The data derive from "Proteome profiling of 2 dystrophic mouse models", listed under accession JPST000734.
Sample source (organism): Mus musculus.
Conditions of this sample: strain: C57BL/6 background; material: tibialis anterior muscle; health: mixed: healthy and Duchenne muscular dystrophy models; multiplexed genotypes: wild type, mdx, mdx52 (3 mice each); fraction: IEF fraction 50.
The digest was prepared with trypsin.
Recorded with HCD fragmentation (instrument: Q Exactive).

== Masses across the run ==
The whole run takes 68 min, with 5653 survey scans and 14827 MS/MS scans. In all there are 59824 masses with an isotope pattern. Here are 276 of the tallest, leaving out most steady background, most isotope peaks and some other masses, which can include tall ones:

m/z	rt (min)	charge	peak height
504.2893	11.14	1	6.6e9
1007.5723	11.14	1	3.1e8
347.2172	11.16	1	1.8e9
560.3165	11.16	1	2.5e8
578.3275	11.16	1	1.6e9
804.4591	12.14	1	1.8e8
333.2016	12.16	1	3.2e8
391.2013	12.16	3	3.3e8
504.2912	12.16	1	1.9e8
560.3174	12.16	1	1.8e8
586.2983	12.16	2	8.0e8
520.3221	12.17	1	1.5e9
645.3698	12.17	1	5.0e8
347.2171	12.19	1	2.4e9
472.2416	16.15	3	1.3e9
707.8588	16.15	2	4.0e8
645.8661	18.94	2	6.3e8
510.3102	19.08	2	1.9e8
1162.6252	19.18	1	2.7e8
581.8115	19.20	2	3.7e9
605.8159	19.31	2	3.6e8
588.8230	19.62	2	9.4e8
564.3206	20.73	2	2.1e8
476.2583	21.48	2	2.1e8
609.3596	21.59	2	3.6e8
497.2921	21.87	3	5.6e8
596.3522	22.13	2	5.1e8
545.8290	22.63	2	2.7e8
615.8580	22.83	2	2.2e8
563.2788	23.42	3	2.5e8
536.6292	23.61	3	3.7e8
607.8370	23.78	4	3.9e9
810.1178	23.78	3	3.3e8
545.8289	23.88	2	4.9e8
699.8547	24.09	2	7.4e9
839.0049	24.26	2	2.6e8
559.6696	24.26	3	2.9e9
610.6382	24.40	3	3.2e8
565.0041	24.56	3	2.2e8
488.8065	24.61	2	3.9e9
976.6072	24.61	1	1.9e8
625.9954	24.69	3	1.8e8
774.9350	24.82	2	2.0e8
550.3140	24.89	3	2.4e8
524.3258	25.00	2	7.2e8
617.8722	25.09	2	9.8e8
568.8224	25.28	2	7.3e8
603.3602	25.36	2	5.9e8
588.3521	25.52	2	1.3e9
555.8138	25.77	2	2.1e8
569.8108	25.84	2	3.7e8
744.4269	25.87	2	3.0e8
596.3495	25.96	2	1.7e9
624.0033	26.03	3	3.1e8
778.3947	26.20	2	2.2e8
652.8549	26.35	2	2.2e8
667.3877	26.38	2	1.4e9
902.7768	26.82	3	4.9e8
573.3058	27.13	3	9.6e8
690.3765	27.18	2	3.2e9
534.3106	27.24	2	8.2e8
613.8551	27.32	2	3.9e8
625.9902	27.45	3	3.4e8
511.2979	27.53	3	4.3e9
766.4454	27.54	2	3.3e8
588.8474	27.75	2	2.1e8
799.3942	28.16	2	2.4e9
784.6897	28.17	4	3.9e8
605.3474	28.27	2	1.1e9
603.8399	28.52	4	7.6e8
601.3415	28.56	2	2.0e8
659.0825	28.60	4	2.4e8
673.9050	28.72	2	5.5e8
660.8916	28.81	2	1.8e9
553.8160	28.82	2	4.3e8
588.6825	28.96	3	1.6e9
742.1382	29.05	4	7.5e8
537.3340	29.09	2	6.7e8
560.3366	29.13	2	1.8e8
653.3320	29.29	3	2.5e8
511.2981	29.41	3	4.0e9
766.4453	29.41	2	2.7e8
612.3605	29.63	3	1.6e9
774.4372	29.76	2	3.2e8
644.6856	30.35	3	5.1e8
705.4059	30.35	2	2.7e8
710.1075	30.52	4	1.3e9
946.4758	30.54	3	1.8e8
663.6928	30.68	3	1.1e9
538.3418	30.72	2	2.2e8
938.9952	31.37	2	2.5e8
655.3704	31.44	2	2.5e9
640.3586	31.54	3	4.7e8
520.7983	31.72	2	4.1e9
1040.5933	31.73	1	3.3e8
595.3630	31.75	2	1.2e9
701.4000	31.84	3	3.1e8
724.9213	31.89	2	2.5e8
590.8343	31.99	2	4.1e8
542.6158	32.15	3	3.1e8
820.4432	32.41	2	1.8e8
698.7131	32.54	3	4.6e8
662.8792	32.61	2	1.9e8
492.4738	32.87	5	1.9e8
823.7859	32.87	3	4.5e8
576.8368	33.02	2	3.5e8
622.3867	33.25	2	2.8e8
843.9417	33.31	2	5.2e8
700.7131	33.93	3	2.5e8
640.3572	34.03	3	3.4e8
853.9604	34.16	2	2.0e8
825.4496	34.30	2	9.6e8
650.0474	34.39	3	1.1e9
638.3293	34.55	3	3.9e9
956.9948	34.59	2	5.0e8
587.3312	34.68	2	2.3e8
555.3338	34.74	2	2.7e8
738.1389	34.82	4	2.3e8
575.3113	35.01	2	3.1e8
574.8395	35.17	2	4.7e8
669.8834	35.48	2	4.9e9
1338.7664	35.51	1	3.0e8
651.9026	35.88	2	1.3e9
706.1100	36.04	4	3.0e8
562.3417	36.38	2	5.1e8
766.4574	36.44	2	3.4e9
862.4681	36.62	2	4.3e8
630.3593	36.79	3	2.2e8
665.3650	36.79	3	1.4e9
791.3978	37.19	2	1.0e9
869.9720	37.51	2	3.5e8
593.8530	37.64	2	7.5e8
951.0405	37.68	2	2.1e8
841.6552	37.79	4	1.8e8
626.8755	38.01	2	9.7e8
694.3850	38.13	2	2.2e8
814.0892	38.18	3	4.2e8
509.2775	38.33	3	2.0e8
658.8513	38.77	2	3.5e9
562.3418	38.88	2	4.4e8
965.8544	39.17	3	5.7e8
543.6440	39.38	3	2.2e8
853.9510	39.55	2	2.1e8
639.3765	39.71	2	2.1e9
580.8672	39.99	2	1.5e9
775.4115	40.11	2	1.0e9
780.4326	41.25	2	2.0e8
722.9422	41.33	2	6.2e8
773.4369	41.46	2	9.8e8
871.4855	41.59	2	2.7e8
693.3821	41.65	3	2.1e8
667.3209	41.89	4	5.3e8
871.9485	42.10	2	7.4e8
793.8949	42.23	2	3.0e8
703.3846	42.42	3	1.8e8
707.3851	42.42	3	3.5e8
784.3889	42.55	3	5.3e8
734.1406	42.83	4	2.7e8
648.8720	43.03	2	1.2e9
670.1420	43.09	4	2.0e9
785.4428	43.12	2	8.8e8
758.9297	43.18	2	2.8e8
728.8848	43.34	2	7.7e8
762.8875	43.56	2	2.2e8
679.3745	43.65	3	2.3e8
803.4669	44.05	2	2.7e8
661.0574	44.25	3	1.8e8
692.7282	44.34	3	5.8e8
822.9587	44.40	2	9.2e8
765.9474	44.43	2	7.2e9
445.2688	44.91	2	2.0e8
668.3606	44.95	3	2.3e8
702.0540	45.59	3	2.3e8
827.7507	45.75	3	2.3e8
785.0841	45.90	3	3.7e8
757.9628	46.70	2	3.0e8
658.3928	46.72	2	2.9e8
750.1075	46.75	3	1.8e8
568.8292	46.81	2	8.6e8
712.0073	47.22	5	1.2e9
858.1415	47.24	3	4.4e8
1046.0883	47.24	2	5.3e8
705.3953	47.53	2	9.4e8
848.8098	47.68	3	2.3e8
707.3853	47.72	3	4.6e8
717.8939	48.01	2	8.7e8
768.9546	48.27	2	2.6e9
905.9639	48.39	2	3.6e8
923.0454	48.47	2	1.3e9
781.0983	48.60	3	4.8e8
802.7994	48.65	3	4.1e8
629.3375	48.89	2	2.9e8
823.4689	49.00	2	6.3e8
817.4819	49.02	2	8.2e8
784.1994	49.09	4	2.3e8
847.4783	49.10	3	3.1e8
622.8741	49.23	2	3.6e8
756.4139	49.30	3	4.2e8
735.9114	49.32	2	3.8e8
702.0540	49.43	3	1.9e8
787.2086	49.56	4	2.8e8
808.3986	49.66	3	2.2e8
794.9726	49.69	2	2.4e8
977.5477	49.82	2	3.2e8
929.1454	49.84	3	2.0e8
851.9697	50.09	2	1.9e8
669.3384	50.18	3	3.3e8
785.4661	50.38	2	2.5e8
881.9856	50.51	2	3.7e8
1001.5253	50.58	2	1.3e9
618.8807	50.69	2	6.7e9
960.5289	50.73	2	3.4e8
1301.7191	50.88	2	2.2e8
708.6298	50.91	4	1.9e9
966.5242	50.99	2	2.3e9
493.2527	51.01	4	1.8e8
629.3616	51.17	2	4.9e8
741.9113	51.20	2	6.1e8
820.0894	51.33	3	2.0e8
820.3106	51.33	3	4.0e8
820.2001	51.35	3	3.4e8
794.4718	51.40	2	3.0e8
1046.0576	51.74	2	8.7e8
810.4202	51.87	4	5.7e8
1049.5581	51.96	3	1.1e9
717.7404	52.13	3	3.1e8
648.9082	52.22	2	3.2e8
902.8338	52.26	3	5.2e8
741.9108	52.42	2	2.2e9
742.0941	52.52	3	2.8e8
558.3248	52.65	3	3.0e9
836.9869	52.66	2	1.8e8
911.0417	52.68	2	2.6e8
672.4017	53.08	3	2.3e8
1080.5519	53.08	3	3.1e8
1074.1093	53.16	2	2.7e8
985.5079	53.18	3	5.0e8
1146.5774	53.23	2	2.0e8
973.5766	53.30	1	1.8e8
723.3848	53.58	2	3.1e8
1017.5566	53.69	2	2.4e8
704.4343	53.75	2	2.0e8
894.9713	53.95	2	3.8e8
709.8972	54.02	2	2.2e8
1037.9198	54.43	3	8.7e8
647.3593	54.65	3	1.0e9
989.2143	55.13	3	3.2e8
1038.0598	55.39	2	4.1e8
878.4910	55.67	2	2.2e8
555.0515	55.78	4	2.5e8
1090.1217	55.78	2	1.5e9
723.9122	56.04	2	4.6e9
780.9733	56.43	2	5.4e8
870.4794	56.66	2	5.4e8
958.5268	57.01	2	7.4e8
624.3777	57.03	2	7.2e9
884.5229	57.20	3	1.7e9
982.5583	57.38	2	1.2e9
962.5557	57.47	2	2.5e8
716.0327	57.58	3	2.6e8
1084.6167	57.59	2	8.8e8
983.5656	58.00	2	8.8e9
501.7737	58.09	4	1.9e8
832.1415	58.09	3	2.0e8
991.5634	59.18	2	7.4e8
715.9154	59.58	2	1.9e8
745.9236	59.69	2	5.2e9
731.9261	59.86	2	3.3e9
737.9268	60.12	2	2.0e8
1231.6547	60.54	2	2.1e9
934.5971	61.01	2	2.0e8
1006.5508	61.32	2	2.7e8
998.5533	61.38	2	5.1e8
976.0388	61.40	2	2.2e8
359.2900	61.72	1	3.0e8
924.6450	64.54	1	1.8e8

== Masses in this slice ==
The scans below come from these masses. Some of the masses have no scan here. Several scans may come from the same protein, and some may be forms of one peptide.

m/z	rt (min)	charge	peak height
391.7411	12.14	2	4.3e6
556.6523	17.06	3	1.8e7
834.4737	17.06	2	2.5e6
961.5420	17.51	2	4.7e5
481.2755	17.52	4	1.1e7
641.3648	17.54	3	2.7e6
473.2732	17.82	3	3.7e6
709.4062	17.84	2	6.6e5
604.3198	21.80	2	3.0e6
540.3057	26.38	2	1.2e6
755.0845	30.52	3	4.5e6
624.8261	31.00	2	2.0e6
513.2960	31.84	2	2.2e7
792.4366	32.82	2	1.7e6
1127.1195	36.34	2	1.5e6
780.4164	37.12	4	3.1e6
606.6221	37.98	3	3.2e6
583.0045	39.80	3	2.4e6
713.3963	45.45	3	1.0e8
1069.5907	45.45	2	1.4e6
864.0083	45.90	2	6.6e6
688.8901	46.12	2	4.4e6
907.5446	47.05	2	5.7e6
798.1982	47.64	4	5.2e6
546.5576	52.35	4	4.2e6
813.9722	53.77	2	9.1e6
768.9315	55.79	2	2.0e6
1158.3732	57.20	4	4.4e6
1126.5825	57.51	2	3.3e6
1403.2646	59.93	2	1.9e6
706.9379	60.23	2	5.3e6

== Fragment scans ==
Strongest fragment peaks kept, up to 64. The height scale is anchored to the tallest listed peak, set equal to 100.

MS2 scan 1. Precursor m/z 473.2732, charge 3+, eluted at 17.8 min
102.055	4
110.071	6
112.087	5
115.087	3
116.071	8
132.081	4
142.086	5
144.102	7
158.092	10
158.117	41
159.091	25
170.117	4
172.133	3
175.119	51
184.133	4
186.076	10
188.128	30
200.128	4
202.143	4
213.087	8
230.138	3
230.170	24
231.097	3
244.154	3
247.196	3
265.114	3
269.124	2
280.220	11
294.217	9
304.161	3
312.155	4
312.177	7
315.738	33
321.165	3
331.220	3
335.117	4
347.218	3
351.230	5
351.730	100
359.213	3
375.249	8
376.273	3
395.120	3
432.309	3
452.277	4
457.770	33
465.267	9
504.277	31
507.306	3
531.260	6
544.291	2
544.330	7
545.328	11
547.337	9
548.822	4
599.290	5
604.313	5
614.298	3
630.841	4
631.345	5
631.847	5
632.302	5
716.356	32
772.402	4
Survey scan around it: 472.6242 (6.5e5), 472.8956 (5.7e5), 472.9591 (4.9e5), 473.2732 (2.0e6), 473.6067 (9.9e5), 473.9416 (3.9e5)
Matches:
1. [TMT6plex]-K[TMT6plex]DPDVTER (confident)
Source protein: Supervillin (Svil, Q8K4L3)
Annotation:
175.119  y1
304.161  y2
504.277  y4
716.356  y6
294.217  b1^2
351.730  b2^2
457.770  b4^2
507.306  b5^2
158.092  y1-NH3
548.822  b6-H2O^2
213.087  DP internal
231.097  TE internal
312.155  PDV internal
102.055  immonium E
112.087  immonium R-NH3
230.170  cleaved tag

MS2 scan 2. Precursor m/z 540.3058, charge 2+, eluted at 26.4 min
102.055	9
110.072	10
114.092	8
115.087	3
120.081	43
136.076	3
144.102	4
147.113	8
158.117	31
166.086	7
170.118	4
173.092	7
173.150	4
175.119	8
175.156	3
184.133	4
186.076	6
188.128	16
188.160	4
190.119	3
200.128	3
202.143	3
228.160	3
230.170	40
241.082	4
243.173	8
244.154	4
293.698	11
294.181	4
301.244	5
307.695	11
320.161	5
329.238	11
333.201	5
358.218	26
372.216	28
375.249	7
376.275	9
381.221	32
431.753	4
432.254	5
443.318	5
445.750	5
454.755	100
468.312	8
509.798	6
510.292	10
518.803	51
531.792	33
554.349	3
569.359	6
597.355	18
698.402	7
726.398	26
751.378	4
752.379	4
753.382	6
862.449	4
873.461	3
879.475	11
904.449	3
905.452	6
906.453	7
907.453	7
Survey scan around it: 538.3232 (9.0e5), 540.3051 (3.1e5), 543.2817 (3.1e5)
Matches: no reliable match

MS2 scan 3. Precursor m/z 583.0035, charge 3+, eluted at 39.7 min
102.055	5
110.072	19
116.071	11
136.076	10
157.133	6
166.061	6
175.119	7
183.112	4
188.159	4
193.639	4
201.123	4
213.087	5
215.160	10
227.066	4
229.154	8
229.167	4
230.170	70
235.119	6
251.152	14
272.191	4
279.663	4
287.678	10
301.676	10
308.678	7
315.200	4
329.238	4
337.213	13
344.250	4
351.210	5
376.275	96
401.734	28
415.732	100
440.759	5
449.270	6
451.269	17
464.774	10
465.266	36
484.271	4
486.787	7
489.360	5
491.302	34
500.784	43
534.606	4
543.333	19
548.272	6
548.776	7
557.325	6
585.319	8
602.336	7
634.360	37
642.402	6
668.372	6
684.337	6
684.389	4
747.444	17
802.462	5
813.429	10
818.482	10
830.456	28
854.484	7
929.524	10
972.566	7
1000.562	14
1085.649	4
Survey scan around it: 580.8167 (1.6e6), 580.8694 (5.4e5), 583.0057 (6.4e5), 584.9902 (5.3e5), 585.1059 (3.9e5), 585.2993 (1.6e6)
Matches:
1. [TMT6plex]-RDTVEVALE[Methyl]DK[TMT6plex] (fairly confident)
Source protein: Filamin-C (Flnc, Q8VHX6)
Annotation:
376.275  y1
491.302  y2
634.360  y3
747.444  y4
818.482  y5
193.639  b1^2
251.152  b2^2
301.676  b3^2
351.210  b4^2
830.456  b5
415.732  b5^2
929.524  b6
465.266  b6^2
1000.562  b7
500.784  b7^2
557.325  b8^2
308.678  y3-H2O^2
484.271  b2-NH3
585.319  b3-NH3
684.389  b4-NH3
813.429  b5-NH3
802.462  a5
972.566  a7
183.112  TV-H2O internal
201.123  TV internal
102.055  immonium E
230.170  cleaved tag

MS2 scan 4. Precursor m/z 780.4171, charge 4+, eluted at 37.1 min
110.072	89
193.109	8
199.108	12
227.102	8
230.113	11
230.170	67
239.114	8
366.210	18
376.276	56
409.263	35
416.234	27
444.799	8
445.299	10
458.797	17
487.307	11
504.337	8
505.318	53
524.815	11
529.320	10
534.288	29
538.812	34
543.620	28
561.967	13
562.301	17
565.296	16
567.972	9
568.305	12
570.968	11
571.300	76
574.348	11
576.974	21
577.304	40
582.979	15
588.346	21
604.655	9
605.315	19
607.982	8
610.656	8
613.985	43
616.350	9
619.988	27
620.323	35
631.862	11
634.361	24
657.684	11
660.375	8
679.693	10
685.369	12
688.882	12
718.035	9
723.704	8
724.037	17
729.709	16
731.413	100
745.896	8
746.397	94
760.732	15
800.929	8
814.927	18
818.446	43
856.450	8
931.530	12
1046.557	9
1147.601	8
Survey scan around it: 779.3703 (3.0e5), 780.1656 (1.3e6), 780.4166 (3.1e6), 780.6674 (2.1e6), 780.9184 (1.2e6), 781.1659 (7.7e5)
Matches:
1. [TMT6plex]-TK[TMT6plex]EVC[Carbamidomethyl]VSGGDHTQLTDLSPEEK[TMT6plex] with an M+1 precursor (confident)
Source protein: A-kinase anchor protein 12 (Akap12, Q9WTQ5)
Annotation:
376.276  y1
505.318  y2
634.361  y3
731.413  y4
366.210  y4^2
818.446  y5
931.530  y6
1046.557  y7
1147.601  y8
409.263  b3^2
458.797  b4^2
538.812  b5^2
588.346  b6^2
631.862  b7^2
660.375  b8^2
688.882  b9^2
746.397  b10^2
814.927  b11^2
543.620  b11^3
577.304  b12^3
619.988  b13^3
657.684  b14^3
729.709  b16^3
487.307  y2-H2O
616.350  y3-H2O
565.296  y8-H2O^2
856.450  b12-H2O^2
199.108  PE-CO internal
227.102  PE internal
230.113  TQ internal
239.114  HT internal
110.072  immonium H
230.170  cleaved tag
620.323  b13^3 isotope

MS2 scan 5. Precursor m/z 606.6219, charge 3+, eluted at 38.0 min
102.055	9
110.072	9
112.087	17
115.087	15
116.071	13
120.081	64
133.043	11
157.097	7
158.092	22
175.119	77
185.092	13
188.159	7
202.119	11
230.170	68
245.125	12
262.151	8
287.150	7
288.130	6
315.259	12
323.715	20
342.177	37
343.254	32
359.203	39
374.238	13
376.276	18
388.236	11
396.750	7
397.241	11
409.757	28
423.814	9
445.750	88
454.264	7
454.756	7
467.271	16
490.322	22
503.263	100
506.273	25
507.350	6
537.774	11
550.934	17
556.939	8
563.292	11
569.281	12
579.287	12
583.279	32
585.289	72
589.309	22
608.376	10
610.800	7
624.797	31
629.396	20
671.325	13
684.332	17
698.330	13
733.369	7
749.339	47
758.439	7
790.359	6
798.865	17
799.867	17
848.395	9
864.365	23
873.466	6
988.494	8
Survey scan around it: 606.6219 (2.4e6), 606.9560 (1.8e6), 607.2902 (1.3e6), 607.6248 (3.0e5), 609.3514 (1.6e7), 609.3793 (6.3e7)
Matches:
1. [TMT6plex]-LFREDDC[Carbamidomethyl]M[Oxidation]FPSR (confident)
Source protein: Protein O-glucosyltransferase 1 (Poglut1, Q8BYB9)
Annotation:
175.119  y1
262.151  y2
359.203  y3
506.273  y4
343.254  b1
490.322  b2
323.715  b3^2
388.236  b4^2
445.750  b5^2
503.263  b6^2
583.279  b7^2
158.092  y1-NH3
245.125  y2-NH3
342.177  y3-NH3
589.309  y5-CH4SO
749.339  y6-CH4SO
864.365  y7-CH4SO
629.396  b3-NH3
758.439  b4-NH3
873.466  b5-NH3
988.494  b6-NH3
315.259  a1
585.289  prec-CH4SO^3
157.097  PS-CO internal
185.092  PS internal
102.055  immonium E
112.087  immonium R-NH3
120.081  immonium F
133.043  immonium C(cam)
230.170  cleaved tag

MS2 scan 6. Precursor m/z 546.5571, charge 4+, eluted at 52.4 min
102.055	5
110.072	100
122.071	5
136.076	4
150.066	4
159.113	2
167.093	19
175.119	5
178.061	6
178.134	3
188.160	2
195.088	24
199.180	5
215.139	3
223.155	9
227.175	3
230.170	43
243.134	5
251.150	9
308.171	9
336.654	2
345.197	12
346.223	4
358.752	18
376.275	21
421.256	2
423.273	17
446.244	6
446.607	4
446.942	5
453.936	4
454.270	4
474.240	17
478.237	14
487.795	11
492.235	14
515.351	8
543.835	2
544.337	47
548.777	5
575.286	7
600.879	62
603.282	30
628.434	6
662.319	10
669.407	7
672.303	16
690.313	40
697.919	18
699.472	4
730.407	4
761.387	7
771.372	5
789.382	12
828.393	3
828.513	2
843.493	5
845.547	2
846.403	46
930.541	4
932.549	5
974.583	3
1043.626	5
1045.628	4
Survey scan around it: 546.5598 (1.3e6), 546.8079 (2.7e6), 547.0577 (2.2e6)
Matches:
1. [TMT6plex]-DEESVGHLLEEALRK[TMT6plex] (confident)
Source protein: D-ribitol-5-phosphate cytidylyltransferase (Crppa, Q5RJG7)
Annotation:
376.275  y1
358.752  y4^2
845.547  y5
423.273  y5^2
974.583  y6
487.795  y6^2
544.337  y7^2
600.879  y8^2
669.407  y9^2
446.607  y9^3
697.919  y10^2
345.197  b1
474.240  b2
603.282  b3
690.313  b4
789.382  b5
846.403  b6
492.235  b7^2
548.777  b8^2
515.351  y2-NH3
628.434  y3-NH3
699.472  y4-NH3
828.513  y5-NH3
672.303  b4-H2O
771.372  b5-H2O
828.393  b6-H2O
446.244  a2
575.286  a3
662.319  a4
761.387  a5
167.093  GH-CO internal
195.088  GH internal
199.180  LL-CO internal
215.139  LE-CO internal
223.155  HL-CO internal
227.175  LL internal
243.134  LE internal
251.150  HL internal
308.171  GHL internal
421.256  GHLL internal
102.055  immonium E
110.072  immonium H
230.170  cleaved tag
446.942  y9^3 isotope

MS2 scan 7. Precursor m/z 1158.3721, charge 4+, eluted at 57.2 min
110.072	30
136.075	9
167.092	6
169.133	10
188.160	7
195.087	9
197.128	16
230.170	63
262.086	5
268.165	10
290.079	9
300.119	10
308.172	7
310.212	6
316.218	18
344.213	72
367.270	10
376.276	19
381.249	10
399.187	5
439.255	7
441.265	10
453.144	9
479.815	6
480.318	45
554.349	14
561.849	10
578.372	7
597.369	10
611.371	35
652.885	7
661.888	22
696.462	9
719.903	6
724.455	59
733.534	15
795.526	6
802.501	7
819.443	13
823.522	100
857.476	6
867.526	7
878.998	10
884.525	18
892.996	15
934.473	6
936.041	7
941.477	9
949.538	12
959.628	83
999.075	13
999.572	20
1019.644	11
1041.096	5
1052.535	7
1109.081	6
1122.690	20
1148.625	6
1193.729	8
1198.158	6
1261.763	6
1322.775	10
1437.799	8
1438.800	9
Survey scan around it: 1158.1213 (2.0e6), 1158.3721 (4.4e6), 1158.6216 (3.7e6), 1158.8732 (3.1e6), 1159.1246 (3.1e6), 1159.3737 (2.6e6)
Matches:
1. [TMT6plex]-NPLGLVPVLENSQGHLVTESVITC[Carbamidomethyl]EYLDEAYPEK[TMT6plex]K[TMT6plex] with an M+1 precursor (fairly confident)
Source protein: Glutathione S-transferase omega-1 (Gsto1, O09131)
Annotation:
376.276  y1
733.534  y2
367.270  y2^2
959.628  y4
480.318  y4^2
1122.690  y5
561.849  y5^2
1193.729  y6
597.369  y6^2
1322.775  y7
661.888  y7^2
1437.799  y8
857.476  y10^2
1052.535  y13^2
1109.081  y14^2
344.213  b1
441.265  b2
554.349  b3
611.371  b4
724.455  b5
823.522  b6
1019.644  b8
1261.763  b10
892.996  b15^2
949.538  b16^2
999.075  b17^2
652.885  y7-H2O^2
1148.625  b20-H2O^2
1198.158  b21-H2O^2
316.218  a1
696.462  a5
795.526  a6
167.092  GH-CO internal
169.133  VP-CO internal
195.087  GH internal
197.128  VP internal
262.086  TC[Carbamidomethyl] internal
268.165  PLG internal
290.079  C[Carbamidomethyl]E internal
308.172  GHL internal
310.212  LVP internal
381.249  PLGL internal
439.255  PVLE internal
453.144  C[Carbamidomethyl]EY internal
110.072  immonium H
136.075  immonium Y
230.170  cleaved tag
999.572  b17^2 isotope
1438.800  y8 isotope

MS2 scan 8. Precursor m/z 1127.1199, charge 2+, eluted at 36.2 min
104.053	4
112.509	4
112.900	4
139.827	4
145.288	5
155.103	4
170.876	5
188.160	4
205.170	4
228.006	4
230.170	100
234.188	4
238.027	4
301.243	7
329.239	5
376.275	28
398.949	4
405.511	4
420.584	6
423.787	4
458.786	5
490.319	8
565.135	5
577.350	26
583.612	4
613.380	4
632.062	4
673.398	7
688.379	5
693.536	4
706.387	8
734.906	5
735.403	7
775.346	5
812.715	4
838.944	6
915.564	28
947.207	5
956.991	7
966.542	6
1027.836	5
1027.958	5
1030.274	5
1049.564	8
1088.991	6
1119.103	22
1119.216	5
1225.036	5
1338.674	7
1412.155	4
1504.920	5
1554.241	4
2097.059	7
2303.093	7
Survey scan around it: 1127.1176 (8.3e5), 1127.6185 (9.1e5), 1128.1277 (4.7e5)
Matches:
1. [TMT6plex]-VNK[TMT6plex]DNEEFLESNK[TMT6plex] (confident)
Source protein: Ceruloplasmin (Cp, Q61147)
Annotation:
376.275  y1
490.319  y2
577.350  y3
706.387  y4
966.542  y6
1338.674  y9
329.239  b1
915.564  b4
838.944  b10^2
688.379  y4-H2O
301.243  a1
230.170  cleaved tag

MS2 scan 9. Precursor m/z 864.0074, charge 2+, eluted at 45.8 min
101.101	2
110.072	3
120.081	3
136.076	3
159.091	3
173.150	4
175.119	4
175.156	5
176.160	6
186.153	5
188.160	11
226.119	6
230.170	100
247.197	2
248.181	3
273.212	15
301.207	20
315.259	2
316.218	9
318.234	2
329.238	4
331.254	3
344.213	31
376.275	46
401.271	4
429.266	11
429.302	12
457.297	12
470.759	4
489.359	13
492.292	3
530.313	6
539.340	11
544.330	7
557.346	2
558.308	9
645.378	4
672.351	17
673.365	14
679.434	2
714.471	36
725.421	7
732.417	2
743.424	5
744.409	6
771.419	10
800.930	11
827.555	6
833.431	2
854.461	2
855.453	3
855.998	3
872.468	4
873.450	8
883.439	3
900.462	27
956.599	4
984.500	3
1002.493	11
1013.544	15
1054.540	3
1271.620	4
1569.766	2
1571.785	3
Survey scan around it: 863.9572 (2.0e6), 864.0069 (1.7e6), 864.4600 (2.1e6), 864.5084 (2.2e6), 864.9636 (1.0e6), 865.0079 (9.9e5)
Matches:
1. [TMT6plex]-AQENVELPQLK[TMT6plex] (confident)
Source protein: A-kinase anchor protein 12 (Akap12, Q9WTQ5)
Annotation:
376.275  y1
489.359  y2
714.471  y4
827.555  y5
956.599  y6
301.207  b1
429.266  b2
558.308  b3
672.351  b4
771.419  b5
900.462  b6
1013.544  b7
883.439  b6-NH3
273.212  a1
401.271  a2
530.313  a3
743.424  a5
872.468  a6
230.170  cleaved tag

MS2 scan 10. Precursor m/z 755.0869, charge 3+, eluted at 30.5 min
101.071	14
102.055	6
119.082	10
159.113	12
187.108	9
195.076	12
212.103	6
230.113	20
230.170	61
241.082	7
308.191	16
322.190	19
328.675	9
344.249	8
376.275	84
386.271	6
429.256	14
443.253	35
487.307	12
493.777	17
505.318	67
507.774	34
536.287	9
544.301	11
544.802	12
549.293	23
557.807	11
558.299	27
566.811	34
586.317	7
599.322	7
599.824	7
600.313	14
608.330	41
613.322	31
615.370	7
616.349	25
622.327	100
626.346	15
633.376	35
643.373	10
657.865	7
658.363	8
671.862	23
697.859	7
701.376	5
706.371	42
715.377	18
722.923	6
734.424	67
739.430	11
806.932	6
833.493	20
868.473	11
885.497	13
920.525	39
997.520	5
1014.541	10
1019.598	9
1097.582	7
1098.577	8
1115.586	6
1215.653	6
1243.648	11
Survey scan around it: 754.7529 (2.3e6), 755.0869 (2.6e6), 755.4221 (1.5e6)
Matches:
1. [TMT6plex]-RQELEETQVSVTQEK[TMT6plex] with an M+1 precursor (confident)
Source protein: Myosin-7B (Myh7b, A2AQP0)
Annotation:
376.275  y1
505.318  y2
633.376  y3
734.424  y4
833.493  y5
920.525  y6
1019.598  y7
386.271  b1
643.373  b3
322.190  b3^2
885.497  b5
443.253  b5^2
1014.541  b6
507.774  b6^2
1115.586  b7
558.299  b7^2
1243.648  b8
622.327  b8^2
671.862  b9^2
715.377  b10^2
487.307  y2-H2O
615.370  y3-H2O
616.349  y3-NH3
626.346  b3-NH3
739.430  b4-NH3
868.473  b5-NH3
997.520  b6-NH3
1097.582  b7-H2O
549.293  b7-H2O^2
613.322  b8-H2O^2
706.371  b10-H2O^2
1215.653  a8
159.113  VS-CO internal
187.108  VS internal
212.103  TQ-H2O internal
230.113  TQ internal
101.071  immonium Q
102.055  immonium E
230.170  cleaved tag
1098.577  b7-H2O isotope

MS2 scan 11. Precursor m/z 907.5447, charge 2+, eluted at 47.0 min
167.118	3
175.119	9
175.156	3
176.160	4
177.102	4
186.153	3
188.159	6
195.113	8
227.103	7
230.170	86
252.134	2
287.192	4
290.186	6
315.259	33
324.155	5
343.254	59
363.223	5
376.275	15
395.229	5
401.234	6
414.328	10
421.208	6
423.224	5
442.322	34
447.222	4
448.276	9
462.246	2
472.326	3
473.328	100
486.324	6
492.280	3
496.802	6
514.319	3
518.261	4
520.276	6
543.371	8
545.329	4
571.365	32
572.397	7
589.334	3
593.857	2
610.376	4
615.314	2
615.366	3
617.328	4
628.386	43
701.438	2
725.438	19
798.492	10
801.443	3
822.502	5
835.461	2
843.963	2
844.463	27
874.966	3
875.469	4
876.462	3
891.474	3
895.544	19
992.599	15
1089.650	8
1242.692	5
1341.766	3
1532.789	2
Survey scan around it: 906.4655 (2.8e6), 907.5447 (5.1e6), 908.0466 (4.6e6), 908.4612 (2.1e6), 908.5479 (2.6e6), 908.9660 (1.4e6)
Matches:
1. [TMT6plex]-LVEGPPPPPEVPK[TMT6plex] (confident)
Source protein: Large ribosomal subunit protein uL22m (Mrpl22, Q8BU88)
Annotation:
376.275  y1
473.328  y2
572.397  y3
701.438  y4
798.492  y5
895.544  y6
448.276  y6^2
992.599  y7
496.802  y7^2
1089.650  y8
545.329  y8^2
593.857  y9^2
343.254  b1
442.322  b2
571.365  b3
628.386  b4
725.438  b5
1242.692  b10
1341.766  b11
610.376  b4-H2O
315.259  a1
414.328  a2
543.371  a3
167.118  PP-CO internal
195.113  PP internal
227.103  PE internal
252.134  GPP internal
324.155  PPE internal
421.208  PPPE internal
423.224  PPEV internal
518.261  PPPPE internal
520.276  PPPEV internal
615.314  PPPPPE internal
617.328  PPPPEV internal
230.170  cleaved tag

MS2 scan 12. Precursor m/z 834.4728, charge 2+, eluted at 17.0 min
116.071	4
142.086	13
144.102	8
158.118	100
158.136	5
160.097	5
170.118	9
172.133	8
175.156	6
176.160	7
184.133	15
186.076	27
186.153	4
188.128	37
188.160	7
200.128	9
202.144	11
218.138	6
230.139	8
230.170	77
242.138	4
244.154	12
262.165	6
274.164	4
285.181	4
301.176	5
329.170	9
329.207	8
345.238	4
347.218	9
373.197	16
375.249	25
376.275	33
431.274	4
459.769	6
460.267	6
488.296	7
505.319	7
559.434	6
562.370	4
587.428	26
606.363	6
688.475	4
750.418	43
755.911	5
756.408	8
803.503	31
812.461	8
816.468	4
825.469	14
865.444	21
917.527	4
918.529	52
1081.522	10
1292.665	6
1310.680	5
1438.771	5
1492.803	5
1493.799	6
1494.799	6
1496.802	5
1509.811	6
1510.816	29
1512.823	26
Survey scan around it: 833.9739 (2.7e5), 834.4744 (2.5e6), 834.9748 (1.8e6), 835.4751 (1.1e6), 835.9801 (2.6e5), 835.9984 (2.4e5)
Matches:
1. [TMT6plex]-K[TMT6plex]TDDGSTEK[TMT6plex] (confident)
Source protein: Scaffold attachment factor B1 (Safb, D3YXK2)
Annotation:
376.275  y1
505.319  y2
606.363  y3
750.418  y5
865.444  y6
1081.522  y8
587.428  b1
688.475  b2
803.503  b3
918.529  b4
459.769  b4^2
1292.665  b8
488.296  y2-NH3
559.434  a1
825.469  prec-H2O^2
230.170  cleaved tag
460.267  b4^2 isotope

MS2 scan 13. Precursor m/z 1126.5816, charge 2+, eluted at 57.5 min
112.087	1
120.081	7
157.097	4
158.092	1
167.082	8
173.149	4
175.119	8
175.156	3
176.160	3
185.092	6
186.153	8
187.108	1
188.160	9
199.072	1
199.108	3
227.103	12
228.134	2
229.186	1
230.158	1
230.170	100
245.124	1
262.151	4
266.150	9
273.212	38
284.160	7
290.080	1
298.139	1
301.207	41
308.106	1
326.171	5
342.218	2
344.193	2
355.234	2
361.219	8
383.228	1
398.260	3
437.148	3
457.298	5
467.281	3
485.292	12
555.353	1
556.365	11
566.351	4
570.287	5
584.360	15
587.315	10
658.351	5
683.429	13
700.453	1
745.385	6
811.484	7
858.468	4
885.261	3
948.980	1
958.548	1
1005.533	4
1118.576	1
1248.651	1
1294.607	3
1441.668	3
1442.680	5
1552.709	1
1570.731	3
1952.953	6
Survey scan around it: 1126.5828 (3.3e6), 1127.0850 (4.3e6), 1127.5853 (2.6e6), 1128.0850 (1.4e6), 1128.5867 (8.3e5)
Matches:
1. [TMT6plex]-APSVVQFC[Carbamidomethyl]EFLSAPEVSR (confident)
Source protein: Ankyrin repeat and SOCS box protein 2 (Asb2, Q8K0L0)
Annotation:
175.119  y1
262.151  y2
361.219  y3
587.315  y5
658.351  y6
745.385  y7
858.468  y8
1005.533  y9
1294.607  y11
1441.668  y12
301.207  b1
398.260  b2
485.292  b3
584.360  b4
683.429  b5
811.484  b6
958.548  b7
1118.576  b8
158.092  y1-NH3
245.124  y2-NH3
344.193  y3-NH3
570.287  y5-NH3
1552.709  y13-NH3
467.281  b3-H2O
566.351  b4-H2O
273.212  a1
457.298  a3
556.365  a4
157.097  PS-CO internal
167.082  PS-H2O internal
185.092  PS internal
187.108  SV internal
199.108  PE-CO internal
227.103  PE internal
228.134  VQ internal
266.150  PSV-H2O internal
284.160  PSV internal
290.080  C[Carbamidomethyl]E internal
298.139  APE internal
308.106  FC[Carbamidomethyl] internal
326.171  PEV internal
383.228  PSVV internal
437.148  FC[Carbamidomethyl]E internal
112.087  immonium R-NH3
120.081  immonium F
230.170  cleaved tag
1442.680  y12 isotope

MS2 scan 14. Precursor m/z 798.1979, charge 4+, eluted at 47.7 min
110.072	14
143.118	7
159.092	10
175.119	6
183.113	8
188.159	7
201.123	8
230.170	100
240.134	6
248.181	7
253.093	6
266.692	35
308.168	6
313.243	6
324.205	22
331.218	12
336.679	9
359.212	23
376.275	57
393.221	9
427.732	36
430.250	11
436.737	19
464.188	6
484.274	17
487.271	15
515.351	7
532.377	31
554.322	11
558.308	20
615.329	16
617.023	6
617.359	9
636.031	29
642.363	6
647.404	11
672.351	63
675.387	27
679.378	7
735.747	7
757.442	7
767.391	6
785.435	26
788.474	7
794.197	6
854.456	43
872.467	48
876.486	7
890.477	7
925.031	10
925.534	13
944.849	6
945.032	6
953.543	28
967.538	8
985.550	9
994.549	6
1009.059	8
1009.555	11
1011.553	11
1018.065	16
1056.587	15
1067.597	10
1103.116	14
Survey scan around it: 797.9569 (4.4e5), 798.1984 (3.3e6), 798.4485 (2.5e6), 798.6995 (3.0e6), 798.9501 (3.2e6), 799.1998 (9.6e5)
Matches:
1. [TMT6plex]-EAGAGGLSIAVEGPSK[TMT6plex]AEIAFEDRK[TMT6plex] (confident)
Source protein: Filamin-C (Flnc, Q8VHX6)
Annotation:
376.275  y1
532.377  y2
266.692  y2^2
647.404  y3
324.205  y3^2
994.549  y6
554.322  y7^2
925.031  y12^2
617.023  y12^3
953.543  y13^2
636.031  y13^3
1018.065  y14^2
1067.597  y15^2
1103.116  y16^2
735.747  y16^3
359.212  b1
430.250  b2
487.271  b3
558.308  b4
615.329  b5
672.351  b6
785.435  b7
872.467  b8
985.550  b9
1056.587  b10
515.351  y2-NH3
945.032  y13-NH3^2
1009.059  y14-H2O^2
1009.555  y14-NH3^2
854.456  b8-H2O
967.538  b9-H2O
331.218  a1
757.442  a7
183.113  LS-H2O internal
201.123  LS internal
230.170  cleaved tag
617.359  y12^3 isotope
925.534  y12^2 isotope

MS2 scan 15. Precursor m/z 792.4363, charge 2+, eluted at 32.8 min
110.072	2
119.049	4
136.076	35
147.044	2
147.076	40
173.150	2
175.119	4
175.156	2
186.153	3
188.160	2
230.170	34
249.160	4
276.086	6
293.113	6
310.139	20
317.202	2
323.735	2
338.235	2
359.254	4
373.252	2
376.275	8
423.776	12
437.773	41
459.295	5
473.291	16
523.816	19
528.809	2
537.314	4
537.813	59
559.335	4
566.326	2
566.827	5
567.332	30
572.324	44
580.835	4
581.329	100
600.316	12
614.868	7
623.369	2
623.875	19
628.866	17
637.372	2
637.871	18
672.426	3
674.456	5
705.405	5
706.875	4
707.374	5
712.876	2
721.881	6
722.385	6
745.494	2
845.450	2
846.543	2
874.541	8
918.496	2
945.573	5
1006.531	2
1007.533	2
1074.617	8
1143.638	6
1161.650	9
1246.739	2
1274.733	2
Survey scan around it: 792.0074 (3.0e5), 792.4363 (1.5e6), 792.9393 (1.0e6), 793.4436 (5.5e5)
Matches:
1. [TMT6plex]-SK[TMT6plex]AEAESLYQ (confident)
Source protein: Keratin, type II cytoskeletal 1 (KRT1, P04264, Homo sapiens) (or a close relative), a common contaminant
Annotation:
147.076  y1
310.139  y2
317.202  b1
674.456  b2
745.494  b3
874.541  b4
945.573  b5
473.291  b5^2
1074.617  b6
537.813  b6^2
1161.650  b7
581.329  b7^2
1274.733  b8
637.871  b8^2
293.113  y2-NH3
528.809  b6-H2O^2
1143.638  b7-H2O
572.324  b7-H2O^2
628.866  b8-H2O^2
846.543  a4
1246.739  a8
136.076  immonium Y
230.170  cleaved tag

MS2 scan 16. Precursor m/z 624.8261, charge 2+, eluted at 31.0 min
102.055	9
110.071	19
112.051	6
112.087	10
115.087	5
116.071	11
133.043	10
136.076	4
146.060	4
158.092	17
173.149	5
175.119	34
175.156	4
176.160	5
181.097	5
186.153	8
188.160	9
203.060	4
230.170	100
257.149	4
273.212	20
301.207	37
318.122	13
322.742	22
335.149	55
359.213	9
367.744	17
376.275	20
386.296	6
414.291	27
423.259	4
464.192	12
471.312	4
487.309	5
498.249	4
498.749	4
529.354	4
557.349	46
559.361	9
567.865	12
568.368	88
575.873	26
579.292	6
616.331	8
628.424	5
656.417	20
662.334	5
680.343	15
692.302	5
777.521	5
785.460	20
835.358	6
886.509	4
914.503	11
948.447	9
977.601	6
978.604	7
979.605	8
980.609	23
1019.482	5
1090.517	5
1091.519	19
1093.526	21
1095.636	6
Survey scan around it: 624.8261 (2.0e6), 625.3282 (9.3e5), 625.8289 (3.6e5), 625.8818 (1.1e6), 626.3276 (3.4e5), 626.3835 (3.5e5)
Matches:
1. [TMT6plex]-ALE[Methyl]VEEC[Carbamidomethyl]R (fairly confident)
Source protein: Basement membrane-specific heparan sulfate proteoglycan core protein (Hspg2, Q05793)
Annotation:
175.119  y1
335.149  y2
464.192  y3
692.302  y5
835.358  y6
948.447  y7
301.207  b1
414.291  b2
557.349  b3
656.417  b4
785.460  b5
914.503  b6
158.092  y1-NH3
318.122  y2-NH3
273.212  a1
386.296  a2
529.354  a3
628.424  a4
886.509  a6
102.055  immonium E
112.087  immonium R-NH3
133.043  immonium C(cam)
230.170  cleaved tag

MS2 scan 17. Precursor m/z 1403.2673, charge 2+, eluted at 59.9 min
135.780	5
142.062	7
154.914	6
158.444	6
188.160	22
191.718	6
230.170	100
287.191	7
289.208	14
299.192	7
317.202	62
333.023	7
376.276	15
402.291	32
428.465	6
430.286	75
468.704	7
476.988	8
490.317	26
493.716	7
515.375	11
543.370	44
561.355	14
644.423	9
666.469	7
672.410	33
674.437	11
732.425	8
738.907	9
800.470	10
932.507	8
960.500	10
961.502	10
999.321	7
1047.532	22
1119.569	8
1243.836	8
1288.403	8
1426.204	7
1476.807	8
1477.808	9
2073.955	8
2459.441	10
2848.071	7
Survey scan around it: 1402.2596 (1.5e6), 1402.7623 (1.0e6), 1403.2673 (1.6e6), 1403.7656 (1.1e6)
Matches:
1. [TMT6plex]-SLIEQC[Carbamidomethyl]SAPLPPSIFMELANK[TMT6plex] with an M+2 precursor (confident)
Source protein: Farnesyl pyrophosphate synthase (Fdps, Q920E5)
Annotation:
376.276  y1
490.317  y2
561.355  y3
674.437  y4
317.202  b1
430.286  b2
543.370  b3
672.410  b4
800.470  b5
960.500  b6
1047.532  b7
289.208  a1
402.291  a2
515.375  a3
932.507  a6
230.170  cleaved tag
961.502  b6 isotope

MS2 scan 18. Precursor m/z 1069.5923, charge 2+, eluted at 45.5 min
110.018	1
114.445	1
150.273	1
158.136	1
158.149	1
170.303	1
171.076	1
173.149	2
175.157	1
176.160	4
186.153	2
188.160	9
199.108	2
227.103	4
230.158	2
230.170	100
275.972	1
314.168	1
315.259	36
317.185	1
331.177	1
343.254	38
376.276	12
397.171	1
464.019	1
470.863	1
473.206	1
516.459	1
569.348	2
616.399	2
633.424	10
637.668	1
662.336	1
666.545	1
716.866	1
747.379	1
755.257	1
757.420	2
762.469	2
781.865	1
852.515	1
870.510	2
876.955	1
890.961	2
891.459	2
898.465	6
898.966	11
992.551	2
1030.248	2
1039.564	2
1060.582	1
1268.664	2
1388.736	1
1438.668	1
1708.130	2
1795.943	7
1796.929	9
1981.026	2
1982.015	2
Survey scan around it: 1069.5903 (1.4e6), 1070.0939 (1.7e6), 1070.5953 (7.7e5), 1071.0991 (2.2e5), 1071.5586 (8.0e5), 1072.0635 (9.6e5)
Matches:
1. [TMT6plex]-LPETSLFETEETRK[TMT6plex] (confident)
Source protein: Lysine--tRNA ligase (Kars1, Q99MN1)
Annotation:
376.276  y1
633.424  y3
762.469  y4
992.551  y6
1268.664  y8
1795.943  y13
898.465  y13^2
343.254  b1
569.348  b3
757.420  b5
870.510  b6
616.399  y3-NH3
315.259  a1
1060.582  prec-H2O^2
230.170  cleaved tag
898.966  y13^2 isotope

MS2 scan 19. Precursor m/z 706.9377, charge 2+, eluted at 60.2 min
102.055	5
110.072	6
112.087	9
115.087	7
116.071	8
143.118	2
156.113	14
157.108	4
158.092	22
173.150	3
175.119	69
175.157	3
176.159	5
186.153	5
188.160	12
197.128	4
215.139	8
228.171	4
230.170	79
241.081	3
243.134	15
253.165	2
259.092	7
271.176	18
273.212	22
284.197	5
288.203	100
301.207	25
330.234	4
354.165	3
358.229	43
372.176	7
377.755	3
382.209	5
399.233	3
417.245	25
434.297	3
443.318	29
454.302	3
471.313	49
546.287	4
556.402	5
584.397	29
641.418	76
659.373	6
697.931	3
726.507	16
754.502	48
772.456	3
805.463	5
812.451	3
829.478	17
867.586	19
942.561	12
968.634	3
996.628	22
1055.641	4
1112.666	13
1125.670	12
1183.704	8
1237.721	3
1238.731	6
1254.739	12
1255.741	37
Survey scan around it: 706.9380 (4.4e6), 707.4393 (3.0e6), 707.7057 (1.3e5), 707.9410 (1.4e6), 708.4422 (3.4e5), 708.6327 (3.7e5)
Matches:
1. [TMT6plex]-AGLLGILEELR (confident)
Source protein: Myosin-7B (Myh7b, A2AQP0)
Annotation:
175.119  y1
288.203  y2
417.245  y3
546.287  y4
659.373  y5
772.456  y6
829.478  y7
942.561  y8
1055.641  y9
1112.666  y10
301.207  b1
358.229  b2
471.313  b3
584.397  b4
641.418  b5
754.502  b6
867.586  b7
996.628  b8
1125.670  b9
157.108  y1-H2O
158.092  y1-NH3
271.176  y2-NH3
399.233  y3-H2O
812.451  y7-NH3
273.212  a1
330.234  a2
443.318  a3
556.402  a4
726.507  a6
968.634  a8
697.931  prec-H2O^2
215.139  LE-CO internal
241.081  EE-H2O internal
243.134  LE internal
259.092  EE internal
284.197  GLL internal
354.165  LEE-H2O internal
372.176  LEE internal
102.055  immonium E
112.087  immonium R-NH3
230.170  cleaved tag

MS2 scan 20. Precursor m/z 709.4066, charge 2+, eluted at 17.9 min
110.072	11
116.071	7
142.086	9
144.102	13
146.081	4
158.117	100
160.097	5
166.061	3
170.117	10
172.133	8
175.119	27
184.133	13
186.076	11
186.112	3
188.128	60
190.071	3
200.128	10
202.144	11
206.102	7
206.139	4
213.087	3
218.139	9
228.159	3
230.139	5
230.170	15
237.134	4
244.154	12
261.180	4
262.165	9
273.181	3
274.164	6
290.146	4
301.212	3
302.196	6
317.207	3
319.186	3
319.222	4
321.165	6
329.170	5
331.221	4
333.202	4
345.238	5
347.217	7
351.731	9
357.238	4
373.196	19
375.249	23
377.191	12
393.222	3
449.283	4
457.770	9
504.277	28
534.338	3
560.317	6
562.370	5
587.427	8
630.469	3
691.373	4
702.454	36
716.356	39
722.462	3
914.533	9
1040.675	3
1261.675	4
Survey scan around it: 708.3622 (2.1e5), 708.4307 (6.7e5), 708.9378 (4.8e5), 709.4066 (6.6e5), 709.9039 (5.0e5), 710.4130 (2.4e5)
The same neutral mass as scan 1, at another charge and at about the same time. The peaks in common include that scan's b4^2, y1, y4 and y6.
Matches:
1. [TMT6plex]-K[TMT6plex]DPDVTER (fairly confident)
Source protein: Supervillin (Svil, Q8K4L3)
Annotation:
175.119  y1
504.277  y4
716.356  y6
587.427  b1
702.454  b2
914.533  b4
457.770  b4^2
230.170  cleaved tag

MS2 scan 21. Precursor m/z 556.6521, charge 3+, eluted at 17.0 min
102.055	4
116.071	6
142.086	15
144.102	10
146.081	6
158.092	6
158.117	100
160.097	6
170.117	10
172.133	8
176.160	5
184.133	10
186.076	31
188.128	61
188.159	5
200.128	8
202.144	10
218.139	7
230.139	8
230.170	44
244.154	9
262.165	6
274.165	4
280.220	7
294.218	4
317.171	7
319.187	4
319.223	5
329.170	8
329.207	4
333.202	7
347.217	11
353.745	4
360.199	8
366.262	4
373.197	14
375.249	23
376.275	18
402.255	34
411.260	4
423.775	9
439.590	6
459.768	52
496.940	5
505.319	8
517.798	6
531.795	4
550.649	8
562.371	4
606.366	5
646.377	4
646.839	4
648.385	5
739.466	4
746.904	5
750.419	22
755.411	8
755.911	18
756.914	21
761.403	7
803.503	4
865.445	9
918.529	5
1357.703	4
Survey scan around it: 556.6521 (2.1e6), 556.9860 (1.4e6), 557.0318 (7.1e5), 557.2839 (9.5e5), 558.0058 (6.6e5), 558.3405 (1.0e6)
Same neutral mass as scan 12, at another charge and at about the same time. Recurring here: scan 12's b3, b4, b4^2, y1, y2, y3, y5 and y6.
Matches:
1. [TMT6plex]-K[TMT6plex]TDDGSTEK[TMT6plex] (confident)
Source protein: Scaffold attachment factor B1 (Safb, D3YXK2)
Annotation:
376.275  y1
505.319  y2
606.366  y3
750.419  y5
865.445  y6
294.218  b1^2
803.503  b3
402.255  b3^2
918.529  b4
459.768  b4^2
531.795  b6^2
646.839  b8^2
244.154  y2-H2O^2
550.649  prec-H2O^3
102.055  immonium E
230.170  cleaved tag

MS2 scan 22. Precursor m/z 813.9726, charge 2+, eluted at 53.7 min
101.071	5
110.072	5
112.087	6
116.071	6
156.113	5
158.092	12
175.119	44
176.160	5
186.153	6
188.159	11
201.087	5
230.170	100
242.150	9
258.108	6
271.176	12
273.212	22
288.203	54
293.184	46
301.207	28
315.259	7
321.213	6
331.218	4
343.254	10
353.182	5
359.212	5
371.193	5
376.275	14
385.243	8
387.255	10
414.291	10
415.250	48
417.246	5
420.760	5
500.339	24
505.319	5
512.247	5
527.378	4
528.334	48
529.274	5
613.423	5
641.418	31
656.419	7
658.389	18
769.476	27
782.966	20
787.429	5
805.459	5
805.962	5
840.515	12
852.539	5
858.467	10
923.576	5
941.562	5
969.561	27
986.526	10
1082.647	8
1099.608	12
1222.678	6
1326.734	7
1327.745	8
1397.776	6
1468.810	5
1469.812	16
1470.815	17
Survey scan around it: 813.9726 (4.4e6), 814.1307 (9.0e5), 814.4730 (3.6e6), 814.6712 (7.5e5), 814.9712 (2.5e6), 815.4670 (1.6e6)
Matches:
1. [TMT6plex]-SILDEAPLRDIR (tentative)
Source protein: Rab GTPase-binding effector protein 2 (Rabep2, Q91WG2), if the peptide is right
Annotation:
175.119  y1
288.203  y2
769.476  y6
385.243  y6^2
840.515  y7
420.760  y7^2
969.561  y8
658.389  b4
787.429  b5
858.467  b6
158.092  y1-NH3
271.176  y2-NH3
805.459  prec-NH3^2
112.087  immonium R-NH3
230.170  cleaved tag
805.962  prec-NH3^2 isotope

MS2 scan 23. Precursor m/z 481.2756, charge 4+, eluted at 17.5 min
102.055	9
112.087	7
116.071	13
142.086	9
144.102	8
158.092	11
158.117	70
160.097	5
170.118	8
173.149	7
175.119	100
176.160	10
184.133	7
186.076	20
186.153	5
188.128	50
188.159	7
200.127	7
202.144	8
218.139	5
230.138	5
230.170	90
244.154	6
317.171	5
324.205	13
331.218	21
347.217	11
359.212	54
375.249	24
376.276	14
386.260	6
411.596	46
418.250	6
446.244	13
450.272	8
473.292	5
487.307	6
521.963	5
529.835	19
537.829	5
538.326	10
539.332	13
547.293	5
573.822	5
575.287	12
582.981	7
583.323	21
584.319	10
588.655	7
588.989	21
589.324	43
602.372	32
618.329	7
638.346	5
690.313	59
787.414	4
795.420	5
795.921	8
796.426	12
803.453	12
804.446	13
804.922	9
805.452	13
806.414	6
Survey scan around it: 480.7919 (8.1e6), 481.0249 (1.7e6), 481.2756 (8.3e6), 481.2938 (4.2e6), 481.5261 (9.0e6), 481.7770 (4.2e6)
Matches:
1. [TMT6plex]-ESEDVK[TMT6plex]EK[TMT6plex]DR (confident)
Source protein: A-kinase anchor protein 12 (Akap12, Q9WTQ5)
Annotation:
175.119  y1
324.205  y3^2
411.596  y6^3
521.963  y9^3
359.212  b1
446.244  b2
575.287  b3
690.313  b4
573.822  b6^2
638.346  b7^2
583.323  b9^3
158.092  y1-NH3
331.218  a1
418.250  a2
547.293  a3
102.055  immonium E
112.087  immonium R-NH3
230.170  cleaved tag

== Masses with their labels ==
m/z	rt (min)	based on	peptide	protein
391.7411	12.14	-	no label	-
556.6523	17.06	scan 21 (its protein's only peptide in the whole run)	[TMT6plex]-K[TMT6plex]TDDGSTEK[TMT6plex]	Safb (rests on one peptide)
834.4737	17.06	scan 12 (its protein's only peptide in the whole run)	[TMT6plex]-K[TMT6plex]TDDGSTEK[TMT6plex]	Safb (rests on one peptide)
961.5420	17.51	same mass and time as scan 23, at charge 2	[TMT6plex]-ESEDVK[TMT6plex]EK[TMT6plex]DR	Akap12
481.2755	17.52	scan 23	[TMT6plex]-ESEDVK[TMT6plex]EK[TMT6plex]DR	Akap12
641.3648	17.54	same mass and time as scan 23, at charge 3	[TMT6plex]-ESEDVK[TMT6plex]EK[TMT6plex]DR	Akap12
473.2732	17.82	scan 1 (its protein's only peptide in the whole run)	[TMT6plex]-K[TMT6plex]DPDVTER	Svil (rests on one peptide)
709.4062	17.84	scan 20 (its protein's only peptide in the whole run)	[TMT6plex]-K[TMT6plex]DPDVTER	Svil (rests on one peptide)
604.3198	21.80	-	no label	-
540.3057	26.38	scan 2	no label	-
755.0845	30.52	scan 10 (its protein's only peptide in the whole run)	[TMT6plex]-RQELEETQVSVTQEK[TMT6plex] with an M+1 precursor	Myh7b (rests on one peptide)
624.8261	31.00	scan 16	[TMT6plex]-ALE[Methyl]VEEC[Carbamidomethyl]R	Hspg2
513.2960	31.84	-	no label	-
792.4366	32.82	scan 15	[TMT6plex]-SK[TMT6plex]AEAESLYQ	KRT1 of Homo sapiens (or a close relative), a contaminant
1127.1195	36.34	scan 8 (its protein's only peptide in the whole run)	[TMT6plex]-VNK[TMT6plex]DNEEFLESNK[TMT6plex]	Cp (rests on one peptide)
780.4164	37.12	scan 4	[TMT6plex]-TK[TMT6plex]EVC[Carbamidomethyl]VSGGDHTQLTDLSPEEK[TMT6plex] with an M+1 precursor	Akap12
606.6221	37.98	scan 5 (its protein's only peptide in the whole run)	[TMT6plex]-LFREDDC[Carbamidomethyl]M[Oxidation]FPSR	Poglut1 (rests on one peptide)
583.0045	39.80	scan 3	[TMT6plex]-RDTVEVALE[Methyl]DK[TMT6plex]	Flnc
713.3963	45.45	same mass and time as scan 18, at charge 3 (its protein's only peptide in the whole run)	[TMT6plex]-LPETSLFETEETRK[TMT6plex]	Kars1 (rests on one peptide)
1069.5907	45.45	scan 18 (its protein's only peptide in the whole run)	[TMT6plex]-LPETSLFETEETRK[TMT6plex]	Kars1 (rests on one peptide)
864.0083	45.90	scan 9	[TMT6plex]-AQENVELPQLK[TMT6plex]	Akap12
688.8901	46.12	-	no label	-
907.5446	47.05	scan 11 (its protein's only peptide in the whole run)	[TMT6plex]-LVEGPPPPPEVPK[TMT6plex]	Mrpl22 (rests on one peptide)
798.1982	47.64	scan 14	[TMT6plex]-EAGAGGLSIAVEGPSK[TMT6plex]AEIAFEDRK[TMT6plex]	Flnc
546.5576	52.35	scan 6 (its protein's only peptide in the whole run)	[TMT6plex]-DEESVGHLLEEALRK[TMT6plex]	Crppa (rests on one peptide)
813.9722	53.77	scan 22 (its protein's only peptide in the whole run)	[TMT6plex]-SILDEAPLRDIR (only a guess)	Rabep2, if the peptide is right (rests on one peptide)
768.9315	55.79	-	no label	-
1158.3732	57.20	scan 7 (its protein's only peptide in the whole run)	[TMT6plex]-NPLGLVPVLENSQGHLVTESVITC[Carbamidomethyl]EYLDEAYPEK[TMT6plex]K[TMT6plex] with an M+1 precursor	Gsto1 (rests on one peptide)
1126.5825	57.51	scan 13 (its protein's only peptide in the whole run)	[TMT6plex]-APSVVQFC[Carbamidomethyl]EFLSAPEVSR	Asb2 (rests on one peptide)
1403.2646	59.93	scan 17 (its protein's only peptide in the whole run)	[TMT6plex]-SLIEQC[Carbamidomethyl]SAPLPPSIFMELANK[TMT6plex] with an M+2 precursor	Fdps (rests on one peptide)
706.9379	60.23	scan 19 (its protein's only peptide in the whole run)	[TMT6plex]-AGLLGILEELR	Myh7b (rests on one peptide)

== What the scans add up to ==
- Scans 3 and 14: 2 peptides of Filamin-C (Flnc, Q8VHX6). These scans cover residues 422-432 and 2342-2366 of its 2726 residues.
- Scans 4, 9 and 23: 3 peptides of A-kinase anchor protein 12 (Akap12, Q9WTQ5). These scans cover residues 93-102, 450-471 and 845-855 of its 1684 residues.
- Scans 10 and 19: 2 peptides of Myosin-7B (Myh7b, A2AQP0). These scans cover residues 774-784 and 877-891 of its 1941 residues.